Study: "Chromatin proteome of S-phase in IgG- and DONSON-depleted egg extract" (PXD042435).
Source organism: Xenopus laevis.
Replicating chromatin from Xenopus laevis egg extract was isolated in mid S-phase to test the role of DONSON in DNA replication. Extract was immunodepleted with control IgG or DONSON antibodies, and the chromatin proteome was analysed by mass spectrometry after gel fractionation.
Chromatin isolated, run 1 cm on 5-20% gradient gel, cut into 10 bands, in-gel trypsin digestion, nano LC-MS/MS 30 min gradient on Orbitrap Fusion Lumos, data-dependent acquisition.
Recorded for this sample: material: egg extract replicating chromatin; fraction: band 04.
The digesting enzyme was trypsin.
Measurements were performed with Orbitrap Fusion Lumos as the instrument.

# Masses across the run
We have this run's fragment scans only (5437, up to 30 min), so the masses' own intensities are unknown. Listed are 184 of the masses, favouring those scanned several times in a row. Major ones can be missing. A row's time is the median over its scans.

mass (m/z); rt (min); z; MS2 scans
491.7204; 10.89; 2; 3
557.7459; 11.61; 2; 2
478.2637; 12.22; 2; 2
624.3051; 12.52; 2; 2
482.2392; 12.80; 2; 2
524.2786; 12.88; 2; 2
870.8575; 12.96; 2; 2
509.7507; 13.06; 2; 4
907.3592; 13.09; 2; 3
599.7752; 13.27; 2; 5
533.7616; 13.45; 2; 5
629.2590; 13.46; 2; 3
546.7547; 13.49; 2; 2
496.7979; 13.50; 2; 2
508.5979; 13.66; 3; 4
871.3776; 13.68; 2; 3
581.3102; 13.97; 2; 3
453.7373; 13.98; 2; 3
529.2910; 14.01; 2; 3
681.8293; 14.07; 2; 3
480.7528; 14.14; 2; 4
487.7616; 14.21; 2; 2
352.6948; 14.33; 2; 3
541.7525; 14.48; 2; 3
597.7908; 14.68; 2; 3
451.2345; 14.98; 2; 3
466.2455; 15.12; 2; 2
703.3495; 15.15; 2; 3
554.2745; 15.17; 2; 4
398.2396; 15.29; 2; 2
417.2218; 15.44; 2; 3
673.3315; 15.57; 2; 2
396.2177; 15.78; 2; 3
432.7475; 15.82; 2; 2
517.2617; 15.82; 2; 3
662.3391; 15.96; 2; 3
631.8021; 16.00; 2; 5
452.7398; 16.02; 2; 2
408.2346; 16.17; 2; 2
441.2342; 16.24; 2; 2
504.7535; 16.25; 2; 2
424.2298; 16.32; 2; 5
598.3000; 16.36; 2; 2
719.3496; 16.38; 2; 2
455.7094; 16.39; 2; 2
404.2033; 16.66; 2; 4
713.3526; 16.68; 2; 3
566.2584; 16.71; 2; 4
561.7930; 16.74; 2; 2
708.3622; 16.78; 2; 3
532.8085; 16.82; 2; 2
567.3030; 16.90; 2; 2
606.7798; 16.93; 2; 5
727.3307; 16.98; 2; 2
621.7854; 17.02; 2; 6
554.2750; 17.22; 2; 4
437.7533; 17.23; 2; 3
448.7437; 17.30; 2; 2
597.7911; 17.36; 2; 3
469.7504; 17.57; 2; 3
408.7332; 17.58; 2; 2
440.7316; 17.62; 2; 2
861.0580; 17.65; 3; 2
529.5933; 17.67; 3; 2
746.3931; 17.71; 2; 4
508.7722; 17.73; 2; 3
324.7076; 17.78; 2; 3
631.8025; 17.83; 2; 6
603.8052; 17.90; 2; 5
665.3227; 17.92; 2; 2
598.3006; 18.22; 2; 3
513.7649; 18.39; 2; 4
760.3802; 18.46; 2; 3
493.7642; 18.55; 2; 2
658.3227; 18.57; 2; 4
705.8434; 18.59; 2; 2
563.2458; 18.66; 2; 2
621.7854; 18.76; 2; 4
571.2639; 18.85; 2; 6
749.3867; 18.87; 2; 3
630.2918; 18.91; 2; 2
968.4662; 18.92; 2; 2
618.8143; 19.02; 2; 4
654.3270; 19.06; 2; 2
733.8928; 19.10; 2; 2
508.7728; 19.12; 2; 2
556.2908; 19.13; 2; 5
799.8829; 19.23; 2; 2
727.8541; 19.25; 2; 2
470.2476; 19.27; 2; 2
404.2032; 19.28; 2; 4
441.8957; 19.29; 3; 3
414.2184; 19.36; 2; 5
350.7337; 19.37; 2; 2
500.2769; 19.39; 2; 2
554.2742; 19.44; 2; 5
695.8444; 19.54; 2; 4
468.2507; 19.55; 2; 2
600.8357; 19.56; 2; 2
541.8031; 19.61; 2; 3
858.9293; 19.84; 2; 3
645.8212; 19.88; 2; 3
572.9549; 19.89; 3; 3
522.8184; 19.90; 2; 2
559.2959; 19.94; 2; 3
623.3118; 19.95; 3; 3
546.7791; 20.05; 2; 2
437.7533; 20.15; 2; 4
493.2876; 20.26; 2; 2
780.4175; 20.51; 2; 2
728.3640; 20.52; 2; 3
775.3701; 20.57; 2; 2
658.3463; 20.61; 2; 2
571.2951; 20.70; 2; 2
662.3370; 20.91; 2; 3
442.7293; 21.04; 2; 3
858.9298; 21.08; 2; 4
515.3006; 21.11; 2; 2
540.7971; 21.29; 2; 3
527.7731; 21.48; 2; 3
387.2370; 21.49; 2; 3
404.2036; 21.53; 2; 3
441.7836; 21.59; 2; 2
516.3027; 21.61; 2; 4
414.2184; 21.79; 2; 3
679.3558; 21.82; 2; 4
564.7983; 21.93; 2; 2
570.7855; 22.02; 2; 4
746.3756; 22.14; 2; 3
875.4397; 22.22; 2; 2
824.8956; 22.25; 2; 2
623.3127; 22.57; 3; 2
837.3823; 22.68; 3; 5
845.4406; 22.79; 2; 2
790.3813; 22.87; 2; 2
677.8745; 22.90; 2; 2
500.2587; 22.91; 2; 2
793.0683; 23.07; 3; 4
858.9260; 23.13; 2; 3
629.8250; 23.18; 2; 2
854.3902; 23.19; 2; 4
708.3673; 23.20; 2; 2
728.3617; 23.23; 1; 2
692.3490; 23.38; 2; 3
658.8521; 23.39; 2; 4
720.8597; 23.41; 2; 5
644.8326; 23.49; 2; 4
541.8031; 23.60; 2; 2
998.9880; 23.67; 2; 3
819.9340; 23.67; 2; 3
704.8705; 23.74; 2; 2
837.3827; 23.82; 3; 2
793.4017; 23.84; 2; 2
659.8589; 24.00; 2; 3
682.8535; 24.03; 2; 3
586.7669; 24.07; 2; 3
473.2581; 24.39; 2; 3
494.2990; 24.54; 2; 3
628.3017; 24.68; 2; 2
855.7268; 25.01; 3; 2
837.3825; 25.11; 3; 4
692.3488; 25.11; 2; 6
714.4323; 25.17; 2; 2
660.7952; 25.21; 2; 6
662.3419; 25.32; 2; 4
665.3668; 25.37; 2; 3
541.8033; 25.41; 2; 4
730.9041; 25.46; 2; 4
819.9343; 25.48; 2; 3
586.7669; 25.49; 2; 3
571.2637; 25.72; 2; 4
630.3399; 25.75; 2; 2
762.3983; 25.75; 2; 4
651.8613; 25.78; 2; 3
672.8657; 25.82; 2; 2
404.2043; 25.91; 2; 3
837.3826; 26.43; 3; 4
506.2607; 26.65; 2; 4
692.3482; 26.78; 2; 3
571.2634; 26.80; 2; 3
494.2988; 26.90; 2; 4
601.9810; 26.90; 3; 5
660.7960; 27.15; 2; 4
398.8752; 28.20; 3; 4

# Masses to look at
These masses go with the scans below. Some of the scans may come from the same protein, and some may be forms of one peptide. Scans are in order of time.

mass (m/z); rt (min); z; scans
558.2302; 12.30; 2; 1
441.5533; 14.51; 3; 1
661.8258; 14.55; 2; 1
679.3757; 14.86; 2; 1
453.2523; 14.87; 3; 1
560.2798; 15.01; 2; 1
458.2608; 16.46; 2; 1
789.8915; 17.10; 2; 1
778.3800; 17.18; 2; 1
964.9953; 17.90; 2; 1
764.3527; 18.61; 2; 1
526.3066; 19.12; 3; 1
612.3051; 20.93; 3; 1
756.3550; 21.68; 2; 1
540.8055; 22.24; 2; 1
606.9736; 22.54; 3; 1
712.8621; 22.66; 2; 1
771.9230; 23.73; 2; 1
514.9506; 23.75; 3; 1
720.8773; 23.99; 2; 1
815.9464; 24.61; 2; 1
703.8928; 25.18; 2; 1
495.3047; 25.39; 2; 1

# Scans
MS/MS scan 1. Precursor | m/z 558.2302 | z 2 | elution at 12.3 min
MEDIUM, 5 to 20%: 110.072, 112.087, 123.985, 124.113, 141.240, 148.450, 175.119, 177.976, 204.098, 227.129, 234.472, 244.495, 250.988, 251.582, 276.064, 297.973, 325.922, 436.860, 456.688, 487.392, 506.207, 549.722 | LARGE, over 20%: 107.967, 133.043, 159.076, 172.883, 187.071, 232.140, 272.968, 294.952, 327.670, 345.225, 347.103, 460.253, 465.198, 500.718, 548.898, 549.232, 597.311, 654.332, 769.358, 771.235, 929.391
Sequence: DAC[+57.0215]DGHDIGR (high)
Protein: MGC83295 protein (nup205.S, Q642R6)
Annotated peaks: 110.072 -> H immonium; 112.087 -> R-17 immonium; 133.043 -> C(cam) immonium; 159.076 -> a2; 175.119 -> y1; 187.071 -> b2; 232.140 -> y2; 276.064 -> int. C[+57.0215]D; 327.670 -> y6(2+); 345.225 -> y3; 347.103 -> b3; 456.688 -> y8-17(2+); 460.253 -> y4; 465.198 -> y8(2+); 500.718 -> y9(2+); 549.722 -> parent-17(2+); 597.311 -> y5; 654.332 -> y6; 769.358 -> y7; 771.235 -> b7; 929.391 -> y8

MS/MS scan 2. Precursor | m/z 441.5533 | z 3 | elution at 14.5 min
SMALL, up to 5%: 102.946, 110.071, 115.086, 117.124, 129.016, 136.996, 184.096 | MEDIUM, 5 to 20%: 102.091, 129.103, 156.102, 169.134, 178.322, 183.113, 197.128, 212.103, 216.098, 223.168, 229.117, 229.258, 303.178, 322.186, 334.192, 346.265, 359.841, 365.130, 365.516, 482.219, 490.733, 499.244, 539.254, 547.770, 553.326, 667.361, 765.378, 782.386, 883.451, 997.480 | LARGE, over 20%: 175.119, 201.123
Sequence: DLPNTDNIHQR (high)
Protein: MGC83295 protein (nup205.S, Q642R6)
Annotated peaks: 110.071 -> H immonium; 175.119 -> y1; 201.123 -> a2; 212.103 -> int. PN; 216.098 -> int. NT; 229.117 -> b2; 303.178 -> y2; 334.192 -> y5(2+); 365.516 -> y9(3+); 490.733 -> y8-17(2+); 499.244 -> y8(2+); 539.254 -> y9-17(2+); 547.770 -> y9(2+); 553.326 -> y4; 667.361 -> y5; 765.378 -> y6-17; 782.386 -> y6; 883.451 -> y7; 997.480 -> y8

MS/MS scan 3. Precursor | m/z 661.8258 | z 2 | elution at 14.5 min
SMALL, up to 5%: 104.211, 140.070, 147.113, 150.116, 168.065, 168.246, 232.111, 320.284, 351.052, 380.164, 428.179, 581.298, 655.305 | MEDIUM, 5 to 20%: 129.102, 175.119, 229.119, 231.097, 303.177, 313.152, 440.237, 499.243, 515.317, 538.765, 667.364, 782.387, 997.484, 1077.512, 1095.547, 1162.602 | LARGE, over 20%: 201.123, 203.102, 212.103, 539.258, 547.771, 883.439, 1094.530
Same neutral mass as scan 2, at another charge and at about the same time. The peaks in common include that scan's y1, y2, y5, y6, y7, y8, y8(2+) and y9(2+).
Sequence: DLPNTDNIHQR (high)
Protein: MGC83295 protein (nup205.S, Q642R6)
Annotated peaks: 175.119 -> y1; 201.123 -> a2; 212.103 -> int. PN; 229.119 -> b2; 303.177 -> y2; 313.152 -> int. PNT; 428.179 -> int. PNTD; 440.237 -> y3; 499.243 -> y8(2+); 538.765 -> y9-18(2+); 539.258 -> y9-17(2+); 547.771 -> y9(2+); 655.305 -> int. PNTDNI; 667.364 -> y5; 782.387 -> y6; 883.439 -> y7; 997.484 -> y8; 1077.512 -> y9-17; 1094.530 -> y9

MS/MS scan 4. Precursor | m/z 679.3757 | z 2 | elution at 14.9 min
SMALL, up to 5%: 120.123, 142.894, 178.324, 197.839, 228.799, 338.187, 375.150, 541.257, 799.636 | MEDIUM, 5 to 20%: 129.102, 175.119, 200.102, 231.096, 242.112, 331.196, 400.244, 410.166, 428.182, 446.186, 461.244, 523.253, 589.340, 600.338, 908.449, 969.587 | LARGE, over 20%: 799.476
Sequence: ASTEGIPIKGTQR (high)
Protein: MGC83295 protein (nup205.S, Q642R6)
Annotated peaks: 175.119 -> y1; 231.096 -> int. TE; 242.112 -> b3-18; 375.150 -> int. STEG; 400.244 -> y7(2+); 428.182 -> b5-18; 446.186 -> b5; 461.244 -> y4; 541.257 -> b6-18; 589.340 -> y5; 600.338 -> y11(2+); 799.476 -> y7; 969.587 -> y9

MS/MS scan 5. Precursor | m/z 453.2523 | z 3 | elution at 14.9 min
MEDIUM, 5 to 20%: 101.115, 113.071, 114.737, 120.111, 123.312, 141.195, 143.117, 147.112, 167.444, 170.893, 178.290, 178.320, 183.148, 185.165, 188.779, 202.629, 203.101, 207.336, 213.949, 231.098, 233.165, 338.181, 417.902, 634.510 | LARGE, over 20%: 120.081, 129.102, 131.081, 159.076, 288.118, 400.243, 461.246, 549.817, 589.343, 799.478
Same neutral mass as scan 4, at another charge and at about the same time. The peaks in common include scan 4's y4, y5, y7 and y7(2+).
Sequence: ASTEGIPIKGTQR (fairly high)
Protein: MGC83295 protein (nup205.S, Q642R6)
Annotated peaks: 131.081 -> a2; 159.076 -> b2; 203.101 -> int. TE-28; 231.098 -> int. TE; 288.118 -> int. TEG; 400.243 -> y7(2+); 461.246 -> y4; 549.817 -> y10(2+); 589.343 -> y5; 799.478 -> y7

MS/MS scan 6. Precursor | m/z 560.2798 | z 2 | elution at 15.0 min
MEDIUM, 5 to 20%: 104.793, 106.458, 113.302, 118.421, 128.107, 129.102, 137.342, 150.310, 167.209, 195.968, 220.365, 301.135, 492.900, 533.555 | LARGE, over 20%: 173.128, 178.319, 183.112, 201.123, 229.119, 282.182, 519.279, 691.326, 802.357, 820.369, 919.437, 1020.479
Sequence: VTVEGDGSLDK (high)
Protein: MGC83295 protein (nup205.S, Q642R6)
Annotated peaks: 129.102 -> y1-18; 173.128 -> a2; 183.112 -> b2-18; 201.123 -> b2; 229.119 -> int. VE; 282.182 -> b3-18; 519.279 -> y5; 691.326 -> y7; 802.357 -> y8-18; 820.369 -> y8; 919.437 -> y9; 1020.479 -> y10

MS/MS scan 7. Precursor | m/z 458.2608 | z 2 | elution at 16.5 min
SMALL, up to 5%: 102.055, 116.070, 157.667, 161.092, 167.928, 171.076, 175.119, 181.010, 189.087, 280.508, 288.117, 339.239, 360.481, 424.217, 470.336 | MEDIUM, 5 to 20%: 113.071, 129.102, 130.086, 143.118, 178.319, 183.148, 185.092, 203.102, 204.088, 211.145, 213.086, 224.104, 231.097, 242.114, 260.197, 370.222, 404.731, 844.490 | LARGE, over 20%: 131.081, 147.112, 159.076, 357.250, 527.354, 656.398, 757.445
Relative to scan 5, the neutral mass is about 442.23 Da lighter. Recurring here: that scan's b2. Shifted by that mass: that scan's y5 to 147.112 (y1 here), y7 to 357.250 (y3 here).
Sequence: ASTEGIPIK (high)
Protein: MGC83295 protein (nup205.S, Q642R6)
Annotated peaks: 102.055 -> E immonium; 129.102 -> y1-18; 130.086 -> y1-17; 131.081 -> a2; 147.112 -> y1; 159.076 -> b2; 161.092 -> int. ST-28; 171.076 -> int. ST-18; 183.148 -> int. IP-28; 189.087 -> int. ST; 203.102 -> int. TE-28; 211.145 -> int. IP; 213.086 -> int. TE-18; 231.097 -> int. TE; 242.114 -> b3-18; 260.197 -> y2; 288.117 -> int. TEG; 339.239 -> y3-18; 357.250 -> y3; 370.222 -> y7-18(2+); 470.336 -> y4; 527.354 -> y5; 656.398 -> y6; 757.445 -> y7

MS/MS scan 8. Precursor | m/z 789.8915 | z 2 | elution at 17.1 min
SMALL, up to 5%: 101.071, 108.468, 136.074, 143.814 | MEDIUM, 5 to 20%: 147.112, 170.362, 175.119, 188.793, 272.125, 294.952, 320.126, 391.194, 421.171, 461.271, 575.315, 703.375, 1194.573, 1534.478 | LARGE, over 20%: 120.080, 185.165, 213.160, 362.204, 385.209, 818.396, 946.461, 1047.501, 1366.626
Sequence: IVGDFTQDQNVSQK (high)
Protein: MGC83295 protein (nup205.S, Q642R6)
Annotated peaks: 101.071 -> Q immonium; 120.080 -> F immonium; 147.112 -> y1; 185.165 -> a2; 213.160 -> b2; 272.125 -> int. VGD; 320.126 -> int. GDF; 362.204 -> y3; 385.209 -> b4; 421.171 -> int. GDFT; 461.271 -> y4; 575.315 -> y5; 703.375 -> y6; 818.396 -> y7; 946.461 -> y8; 1047.501 -> y9; 1194.573 -> y10; 1366.626 -> y12

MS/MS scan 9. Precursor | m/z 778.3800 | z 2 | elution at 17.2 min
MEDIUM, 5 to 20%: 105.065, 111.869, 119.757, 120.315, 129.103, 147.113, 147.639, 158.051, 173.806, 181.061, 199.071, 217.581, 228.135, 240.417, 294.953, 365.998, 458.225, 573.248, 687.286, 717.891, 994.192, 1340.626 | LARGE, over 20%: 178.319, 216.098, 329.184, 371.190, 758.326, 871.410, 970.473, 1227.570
Sequence: SQIEQVIANC[+57.0215]EHK (high)
Protein: MGC83295 protein (nup205.S, Q642R6)
Annotated peaks: 129.103 -> y1-18; 147.113 -> y1; 199.071 -> b2-17; 216.098 -> b2; 228.135 -> int. QV; 329.184 -> b3; 371.190 -> int. QIE; 458.225 -> b4; 573.248 -> y4; 687.286 -> y5; 758.326 -> y6; 871.410 -> y7; 970.473 -> y8; 1227.570 -> y10

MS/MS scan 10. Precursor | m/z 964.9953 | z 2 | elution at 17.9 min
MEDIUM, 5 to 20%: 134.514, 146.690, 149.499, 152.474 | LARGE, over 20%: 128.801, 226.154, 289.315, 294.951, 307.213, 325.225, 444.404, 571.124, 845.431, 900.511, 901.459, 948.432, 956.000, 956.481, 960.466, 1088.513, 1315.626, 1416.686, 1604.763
Sequence: KPVSTTNLQDSGVLGC[+57.0215]PR (fairly high)
Protein: MGC83295 protein (nup205.S, Q642R6)
Annotated peaks: 226.154 -> b2; 307.213 -> b3-18; 325.225 -> b3; 845.431 -> y8; 956.000 -> parent-18(2+); 956.481 -> parent-17(2+); 960.466 -> y9; 1088.513 -> y10; 1315.626 -> y12; 1416.686 -> y13; 1604.763 -> y15

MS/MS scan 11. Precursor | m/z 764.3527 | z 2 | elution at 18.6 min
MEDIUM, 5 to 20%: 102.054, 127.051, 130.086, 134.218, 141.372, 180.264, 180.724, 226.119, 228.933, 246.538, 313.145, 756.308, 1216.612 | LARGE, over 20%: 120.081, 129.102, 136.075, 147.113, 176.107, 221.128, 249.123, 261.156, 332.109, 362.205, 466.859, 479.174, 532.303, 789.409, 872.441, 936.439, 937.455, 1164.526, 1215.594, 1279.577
Sequence: FTDDLM[+15.9949]EQGLTNK (high)
Protein: MGC83295 protein (nup205.S, Q642R6)
Annotated peaks: 102.054 -> E immonium; 120.081 -> F immonium; 129.102 -> y1-18; 130.086 -> y1-17; 147.113 -> y1; 221.128 -> a2; 249.123 -> b2; 261.156 -> y2; 332.109 -> int. TDD; 362.205 -> y3; 479.174 -> b4; 532.303 -> y5; 789.409 -> y7; 872.441 -> y8-64; 936.439 -> y8; 1279.577 -> y11

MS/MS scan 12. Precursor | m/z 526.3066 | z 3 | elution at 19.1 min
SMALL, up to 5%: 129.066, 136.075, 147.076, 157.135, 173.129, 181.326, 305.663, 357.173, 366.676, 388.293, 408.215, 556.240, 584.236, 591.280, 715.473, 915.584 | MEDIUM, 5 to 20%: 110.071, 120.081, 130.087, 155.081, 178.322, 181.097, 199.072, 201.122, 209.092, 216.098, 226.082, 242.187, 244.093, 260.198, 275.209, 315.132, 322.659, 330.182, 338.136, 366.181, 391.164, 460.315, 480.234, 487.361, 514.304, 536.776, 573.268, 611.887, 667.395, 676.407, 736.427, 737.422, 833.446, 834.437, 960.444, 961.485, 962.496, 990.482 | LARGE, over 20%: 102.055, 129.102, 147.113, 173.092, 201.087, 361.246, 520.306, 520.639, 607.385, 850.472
Sequence: QPEAVHSLDIVLKK (high)
Protein: MGC83295 protein (nup205.S, Q642R6)
Annotated peaks: 102.055 -> E immonium; 110.071 -> H immonium; 129.102 -> y1-18; 130.087 -> y1-17; 147.113 -> y1; 209.092 -> b2-17; 275.209 -> y2; 322.659 -> b6-18(2+); 338.136 -> b3-17; 366.181 -> b7-18(2+); 366.676 -> b7-17(2+); 388.293 -> y3; 480.234 -> b9-18(2+); 487.361 -> y4; 520.306 -> parent-18(3+); 520.639 -> parent-17(3+); 536.776 -> b10-18(2+); 611.887 -> y11(2+); 667.395 -> y12-18(2+); 676.407 -> y12(2+); 715.473 -> y6; 915.584 -> y8; 960.444 -> b9-17

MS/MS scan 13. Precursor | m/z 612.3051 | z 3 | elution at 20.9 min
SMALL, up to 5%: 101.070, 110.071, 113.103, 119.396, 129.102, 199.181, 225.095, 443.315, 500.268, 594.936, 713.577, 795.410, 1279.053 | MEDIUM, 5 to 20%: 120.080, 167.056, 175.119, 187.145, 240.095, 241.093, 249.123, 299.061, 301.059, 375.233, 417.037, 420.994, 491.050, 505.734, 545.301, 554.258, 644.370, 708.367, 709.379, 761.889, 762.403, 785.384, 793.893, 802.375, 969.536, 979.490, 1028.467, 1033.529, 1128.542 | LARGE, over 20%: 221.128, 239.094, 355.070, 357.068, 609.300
Sequence: TFTLDHSPEVVSM[+15.9949]VTR (fairly high)
Protein: MGC83295 protein (nup205.S, Q642R6)
Annotated peaks: 110.071 -> H immonium; 120.080 -> F immonium; 175.119 -> y1; 221.128 -> a2; 249.123 -> b2; 375.233 -> y3; 505.734 -> b9-18(2+); 545.301 -> y5-64; 609.300 -> y5; 644.370 -> y6-64; 708.367 -> y6; 761.889 -> y14-64(2+); 785.384 -> y14-17(2+); 793.893 -> y14(2+); 802.375 -> b7; 969.536 -> y9-64; 1028.467 -> b9; 1033.529 -> y9

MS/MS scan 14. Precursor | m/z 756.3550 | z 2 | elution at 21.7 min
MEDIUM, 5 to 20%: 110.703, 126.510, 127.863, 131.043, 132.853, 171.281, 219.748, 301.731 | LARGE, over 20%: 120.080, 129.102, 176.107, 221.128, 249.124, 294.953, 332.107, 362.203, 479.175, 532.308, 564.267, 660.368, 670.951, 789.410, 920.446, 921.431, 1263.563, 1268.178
Compared with scan 11, this peptide measures about 16.00 Da lighter. Shared peaks include scan 11's b2, b4, y3, y5 and y7. Shifted by that mass: that scan's y8 to 920.446.
Sequence: FTDDLMEQGLTNK (high)
Protein: MGC83295 protein (nup205.S, Q642R6)
Annotated peaks: 120.080 -> F immonium; 129.102 -> y1-18; 221.128 -> a2; 249.124 -> b2; 332.107 -> int. TDD; 362.203 -> y3; 479.175 -> b4; 532.308 -> y5; 660.368 -> y6; 789.410 -> y7; 920.446 -> y8

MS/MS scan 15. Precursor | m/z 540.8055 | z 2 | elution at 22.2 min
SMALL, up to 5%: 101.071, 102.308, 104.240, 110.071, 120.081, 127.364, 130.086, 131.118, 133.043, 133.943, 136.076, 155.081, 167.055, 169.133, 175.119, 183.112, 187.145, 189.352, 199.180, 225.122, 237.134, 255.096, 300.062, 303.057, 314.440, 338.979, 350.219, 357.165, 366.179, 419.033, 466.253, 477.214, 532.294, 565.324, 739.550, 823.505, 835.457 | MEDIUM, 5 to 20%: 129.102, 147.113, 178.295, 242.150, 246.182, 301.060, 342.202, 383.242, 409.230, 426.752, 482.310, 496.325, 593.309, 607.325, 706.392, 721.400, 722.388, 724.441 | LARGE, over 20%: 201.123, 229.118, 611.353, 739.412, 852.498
Sequence: DLLQDLHVK (high)
Protein: MGC83295 protein (nup205.S, Q642R6)
Annotated peaks: 101.071 -> Q immonium; 110.071 -> H immonium; 129.102 -> y1-18; 130.086 -> y1-17; 147.113 -> y1; 201.123 -> a2; 229.118 -> b2; 237.134 -> int. HV; 242.150 -> int. LQ; 246.182 -> y2; 342.202 -> b3; 350.219 -> int. LHV; 366.179 -> int. DLH; 383.242 -> y3; 426.752 -> y7(2+); 496.325 -> y4; 532.294 -> parent-17(2+); 611.353 -> y5; 721.400 -> y6-18; 722.388 -> y6-17; 739.412 -> y6; 852.498 -> y7

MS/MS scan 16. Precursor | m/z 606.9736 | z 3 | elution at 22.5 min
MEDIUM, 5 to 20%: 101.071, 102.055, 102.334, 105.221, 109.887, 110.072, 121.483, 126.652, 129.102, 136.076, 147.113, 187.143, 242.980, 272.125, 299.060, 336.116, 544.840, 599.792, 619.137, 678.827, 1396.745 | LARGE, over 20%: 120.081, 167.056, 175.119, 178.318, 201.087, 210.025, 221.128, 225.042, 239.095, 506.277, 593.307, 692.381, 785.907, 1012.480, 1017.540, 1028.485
Relative to scan 13, this peptide measures about 15.99 Da lighter. Recurring here: that scan's b9 and y1. Shifted by that mass, divided by the ion's charge: that scan's y5 to 593.307, y6 to 692.381, y9 to 1017.540, y14(2+) to 785.907.
Sequence: TFTLDHSPEVVSMVTR (high)
Protein: MGC83295 protein (nup205.S, Q642R6)
Annotated peaks: 102.055 -> E immonium; 110.072 -> H immonium; 120.081 -> F immonium; 175.119 -> y1; 221.128 -> a2; 506.277 -> y4; 593.307 -> y5; 678.827 -> y12(2+); 692.381 -> y6; 785.907 -> y14(2+); 1017.540 -> y9; 1028.485 -> b9

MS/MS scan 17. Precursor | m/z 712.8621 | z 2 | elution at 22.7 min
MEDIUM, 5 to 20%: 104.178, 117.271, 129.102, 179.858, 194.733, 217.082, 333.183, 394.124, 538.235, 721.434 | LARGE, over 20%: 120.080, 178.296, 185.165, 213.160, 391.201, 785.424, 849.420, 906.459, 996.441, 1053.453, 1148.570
Sequence: LVTDFPTLM[+15.9949]PM[+15.9949]K (fairly high)
Protein: MGC83295 protein (nup205.S, Q642R6)
Annotated peaks: 120.080 -> F immonium; 129.102 -> y1-18; 185.165 -> a2; 213.160 -> b2; 217.082 -> int. TD; 391.201 -> y3; 538.235 -> y4; 785.424 -> y7-64; 849.420 -> y7; 1148.570 -> y10-64

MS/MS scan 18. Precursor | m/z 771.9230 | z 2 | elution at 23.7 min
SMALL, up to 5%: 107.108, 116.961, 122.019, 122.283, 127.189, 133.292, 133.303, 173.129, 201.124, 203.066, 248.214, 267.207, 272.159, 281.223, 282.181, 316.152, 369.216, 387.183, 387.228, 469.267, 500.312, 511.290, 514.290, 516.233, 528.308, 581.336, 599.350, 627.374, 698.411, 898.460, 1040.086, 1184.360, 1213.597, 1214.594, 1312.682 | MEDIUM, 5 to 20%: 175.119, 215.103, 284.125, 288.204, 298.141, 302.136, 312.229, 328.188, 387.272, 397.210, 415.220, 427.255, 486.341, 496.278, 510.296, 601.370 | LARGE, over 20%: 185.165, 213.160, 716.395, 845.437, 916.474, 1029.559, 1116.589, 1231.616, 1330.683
Sequence: VLVDSLAEDDVVLR (high)
Protein: MGC83295 protein (nup205.S, Q642R6)
Annotated peaks: 173.129 -> int. SL-28; 175.119 -> y1; 185.165 -> a2; 201.124 -> int. SL; 203.066 -> int. DS; 213.160 -> b2; 215.103 -> int. VD; 272.159 -> int. SLA; 284.125 -> int. VDS-18; 288.204 -> y2; 298.141 -> int. DSL-18; 302.136 -> int. VDS; 312.229 -> b3; 316.152 -> int. DSL; 328.188 -> int. LVD; 387.272 -> y3; 415.220 -> int. LVDS; 427.255 -> b4; 486.341 -> y4; 496.278 -> b5-18; 514.290 -> b5; 601.370 -> y5; 627.374 -> b6; 698.411 -> b7; 716.395 -> y6; 845.437 -> y7; 898.460 -> y8-18; 916.474 -> y8; 1029.559 -> y9; 1116.589 -> y10; 1213.597 -> y11-18; 1214.594 -> y11-17; 1231.616 -> y11; 1312.682 -> y12-18; 1330.683 -> y12

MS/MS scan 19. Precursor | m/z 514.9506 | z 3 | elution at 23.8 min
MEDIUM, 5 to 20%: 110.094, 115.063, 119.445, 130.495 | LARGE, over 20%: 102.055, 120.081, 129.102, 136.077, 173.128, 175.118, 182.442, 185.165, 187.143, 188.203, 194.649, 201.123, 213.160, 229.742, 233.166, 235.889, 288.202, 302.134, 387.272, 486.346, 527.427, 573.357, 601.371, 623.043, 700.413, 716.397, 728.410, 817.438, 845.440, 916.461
Same neutral mass as scan 18, at another charge and at about the same time. Recurring here: scan 18's y1, y2, y3, y4, y5, y6, y7 and y8.
Sequence: VLVDSLAEDDVVLR (high)
Protein: MGC83295 protein (nup205.S, Q642R6)
Annotated peaks: 102.055 -> E immonium; 173.128 -> int. SL-28; 175.118 -> y1; 185.165 -> a2; 201.123 -> int. SL; 213.160 -> b2; 288.202 -> y2; 302.134 -> int. VDS; 387.272 -> y3; 486.346 -> y4; 601.371 -> y5; 716.397 -> y6; 845.440 -> y7; 916.461 -> y8

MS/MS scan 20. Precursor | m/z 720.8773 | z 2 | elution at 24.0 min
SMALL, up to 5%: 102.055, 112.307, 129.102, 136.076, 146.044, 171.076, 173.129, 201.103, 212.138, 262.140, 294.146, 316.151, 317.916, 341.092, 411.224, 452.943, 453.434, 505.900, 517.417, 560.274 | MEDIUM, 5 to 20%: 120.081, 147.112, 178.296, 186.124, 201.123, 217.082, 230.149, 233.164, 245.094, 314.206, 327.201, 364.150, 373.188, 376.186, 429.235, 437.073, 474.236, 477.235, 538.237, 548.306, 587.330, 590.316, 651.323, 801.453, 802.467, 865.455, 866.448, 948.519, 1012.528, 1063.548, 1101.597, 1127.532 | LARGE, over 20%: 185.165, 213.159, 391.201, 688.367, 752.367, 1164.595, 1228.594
Sequence: LVTDFLTLM[+15.9949]PM[+15.9949]K (high)
Protein: a variant or close relative of MGC83295 protein (nup205.S, Q642R6)
Annotated peaks: 120.081 -> F immonium; 129.102 -> y1-18; 147.112 -> y1; 173.129 -> int. VT-28; 185.165 -> a2; 201.123 -> int. VT; 213.159 -> b2; 217.082 -> int. TD; 230.149 -> y2-64; 245.094 -> int. M[+15.9949]P; 294.146 -> y2; 314.206 -> b3; 316.151 -> int. VTD; 327.201 -> y3-64; 364.150 -> int. TDF; 373.188 -> y3-18; 376.186 -> int. DFL; 391.201 -> y3; 411.224 -> b4-18; 429.235 -> b4; 474.236 -> y4-64; 477.235 -> int. TDFL; 538.237 -> y4; 651.323 -> y5; 688.367 -> y6-64; 752.367 -> y6; 801.453 -> y7-64; 865.455 -> y7; 948.519 -> y8-64; 1012.528 -> y8; 1063.548 -> y9-64; 1127.532 -> y9; 1164.595 -> y10-64; 1228.594 -> y10

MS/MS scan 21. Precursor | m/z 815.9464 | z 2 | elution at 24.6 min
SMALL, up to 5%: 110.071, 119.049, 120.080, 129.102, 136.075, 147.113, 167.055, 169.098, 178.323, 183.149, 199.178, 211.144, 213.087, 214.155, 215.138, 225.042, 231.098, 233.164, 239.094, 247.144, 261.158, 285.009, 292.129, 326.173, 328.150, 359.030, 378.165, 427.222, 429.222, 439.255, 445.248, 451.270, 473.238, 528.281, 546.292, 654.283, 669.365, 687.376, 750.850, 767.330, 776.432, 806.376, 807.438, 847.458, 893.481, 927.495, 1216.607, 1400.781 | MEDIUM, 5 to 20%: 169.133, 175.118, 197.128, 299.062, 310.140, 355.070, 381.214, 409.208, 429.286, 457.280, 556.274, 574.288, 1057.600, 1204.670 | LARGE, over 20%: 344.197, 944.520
Sequence: ETPVFIPAPVEIYR (high)
Protein: a variant or close relative of MGC83295 protein (nup205.S, Q642R6)
Annotated peaks: 120.080 -> F immonium; 136.075 -> Y immonium; 169.098 -> int. PA; 169.133 -> int. PV-28; 175.118 -> y1; 183.149 -> int. IP-28; 197.128 -> int. PV; 211.144 -> int. IP; 213.087 -> b2-18; 231.098 -> b2; 233.164 -> int. FI-28; 247.144 -> int. VF; 261.158 -> int. FI; 310.140 -> b3-18; 326.173 -> int. PVE; 328.150 -> b3; 344.197 -> int. PVF; 409.208 -> b4-18; 427.222 -> b4; 439.255 -> int. PVEI; 445.248 -> int. TPVF; 451.270 -> y3; 457.280 -> int. PVFI; 546.292 -> a5; 556.274 -> b5-18; 574.288 -> b5; 669.365 -> b6-18; 687.376 -> b6; 776.432 -> y6; 807.438 -> parent-17(2+); 847.458 -> y7; 927.495 -> y8-17; 944.520 -> y8; 1057.600 -> y9; 1204.670 -> y10; 1400.781 -> y12

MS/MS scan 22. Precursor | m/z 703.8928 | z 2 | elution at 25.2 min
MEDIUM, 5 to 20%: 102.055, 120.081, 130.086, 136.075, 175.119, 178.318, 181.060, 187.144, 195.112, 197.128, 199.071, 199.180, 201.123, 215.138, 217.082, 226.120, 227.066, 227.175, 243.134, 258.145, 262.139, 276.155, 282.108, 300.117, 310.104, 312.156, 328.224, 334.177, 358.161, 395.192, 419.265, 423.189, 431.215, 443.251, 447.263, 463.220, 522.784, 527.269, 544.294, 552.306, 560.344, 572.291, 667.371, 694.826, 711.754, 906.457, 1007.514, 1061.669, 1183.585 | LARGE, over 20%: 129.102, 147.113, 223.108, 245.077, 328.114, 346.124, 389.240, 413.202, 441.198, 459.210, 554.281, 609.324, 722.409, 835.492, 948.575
Sequence: EDTLLLIGYLEK (high)
Protein: MGC83295 protein (nup205.S, Q642R6)
Annotated peaks: 102.055 -> a1; 129.102 -> y1-18; 130.086 -> y1-17; 136.075 -> Y immonium; 147.113 -> y1; 187.144 -> int. TL-28; 197.128 -> int. TL-18; 199.180 -> int. LL-28; 215.138 -> int. TL; 217.082 -> a2; 227.066 -> b2-18; 227.175 -> int. LL; 243.134 -> int. LE; 245.077 -> b2; 258.145 -> y2-18; 276.155 -> y2; 328.114 -> b3-18; 328.224 -> int. TLL; 334.177 -> int. IGY; 346.124 -> b3; 389.240 -> y3; 431.215 -> a4; 441.198 -> b4-18; 443.251 -> int. DTLL; 447.263 -> int. LIGY; 459.210 -> b4; 463.220 -> int. GYLE; 544.294 -> a5; 552.306 -> y4; 554.281 -> b5-18; 572.291 -> b5; 609.324 -> y5; 667.371 -> b6-18; 722.409 -> y6; 835.492 -> y7; 948.575 -> y8; 1061.669 -> y9

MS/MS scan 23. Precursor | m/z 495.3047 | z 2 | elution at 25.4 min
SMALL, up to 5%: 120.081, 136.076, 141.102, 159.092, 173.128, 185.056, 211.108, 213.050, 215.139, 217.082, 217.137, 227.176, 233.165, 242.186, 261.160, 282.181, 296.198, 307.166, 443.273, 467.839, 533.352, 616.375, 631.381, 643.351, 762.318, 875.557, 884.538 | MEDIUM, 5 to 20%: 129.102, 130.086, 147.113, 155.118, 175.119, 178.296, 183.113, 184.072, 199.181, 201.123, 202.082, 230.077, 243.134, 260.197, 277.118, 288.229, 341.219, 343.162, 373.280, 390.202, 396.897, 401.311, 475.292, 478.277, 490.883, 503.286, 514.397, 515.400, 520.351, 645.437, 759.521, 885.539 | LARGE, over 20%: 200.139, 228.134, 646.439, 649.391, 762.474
Sequence: NLLEFILK (high)
Protein: MGC83295 protein (nup205.S, Q642R6)
Annotated peaks: 120.081 -> F immonium; 129.102 -> y1-18; 130.086 -> y1-17; 147.113 -> y1; 199.181 -> int. LL-28; 200.139 -> a2; 211.108 -> b2-17; 215.139 -> int. LE-28; 227.176 -> int. LL; 228.134 -> b2; 233.165 -> int. FI-28; 242.186 -> y2-18; 243.134 -> int. LE; 260.197 -> y2; 261.160 -> int. FI; 277.118 -> int. EF; 341.219 -> b3; 373.280 -> y3; 390.202 -> int. LEF; 503.286 -> int. LLEF; 520.351 -> y4; 631.381 -> y5-18; 649.391 -> y5; 762.474 -> y6; 875.557 -> y7

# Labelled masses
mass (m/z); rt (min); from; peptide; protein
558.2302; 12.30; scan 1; DAC[+57.0215]DGHDIGR; nup205.S
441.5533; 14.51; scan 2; DLPNTDNIHQR; nup205.S
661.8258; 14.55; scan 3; DLPNTDNIHQR; nup205.S
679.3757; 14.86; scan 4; ASTEGIPIKGTQR; nup205.S
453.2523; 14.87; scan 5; ASTEGIPIKGTQR; nup205.S
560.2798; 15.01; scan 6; VTVEGDGSLDK; nup205.S
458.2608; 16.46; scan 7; ASTEGIPIK; nup205.S
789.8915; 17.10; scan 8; IVGDFTQDQNVSQK; nup205.S
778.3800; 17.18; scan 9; SQIEQVIANC[+57.0215]EHK; nup205.S
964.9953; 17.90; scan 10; KPVSTTNLQDSGVLGC[+57.0215]PR; nup205.S
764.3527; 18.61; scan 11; FTDDLM[+15.9949]EQGLTNK; nup205.S
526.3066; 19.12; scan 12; QPEAVHSLDIVLKK; nup205.S
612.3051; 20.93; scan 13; TFTLDHSPEVVSM[+15.9949]VTR; nup205.S
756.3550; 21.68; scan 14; FTDDLMEQGLTNK; nup205.S
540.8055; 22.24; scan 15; DLLQDLHVK; nup205.S
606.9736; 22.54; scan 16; TFTLDHSPEVVSMVTR; nup205.S
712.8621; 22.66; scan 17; LVTDFPTLM[+15.9949]PM[+15.9949]K; nup205.S
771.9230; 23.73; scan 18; VLVDSLAEDDVVLR; nup205.S
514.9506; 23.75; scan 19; VLVDSLAEDDVVLR; nup205.S
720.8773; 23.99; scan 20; LVTDFLTLM[+15.9949]PM[+15.9949]K; a variant or close relative of nup205.S
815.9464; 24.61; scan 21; ETPVFIPAPVEIYR; a variant or close relative of nup205.S
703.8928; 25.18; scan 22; EDTLLLIGYLEK; nup205.S
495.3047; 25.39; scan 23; NLLEFILK; nup205.S

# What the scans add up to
- Scans 1, 2, 3, 4, 5, 6, 7, 8, 9, 10, 11, 12, 13, 14, 15, 16, 17, 18, 19, 20, 21, 22 and 23: 18 peptides of MGC83295 protein (nup205.S, Q642R6) or of its close relatives.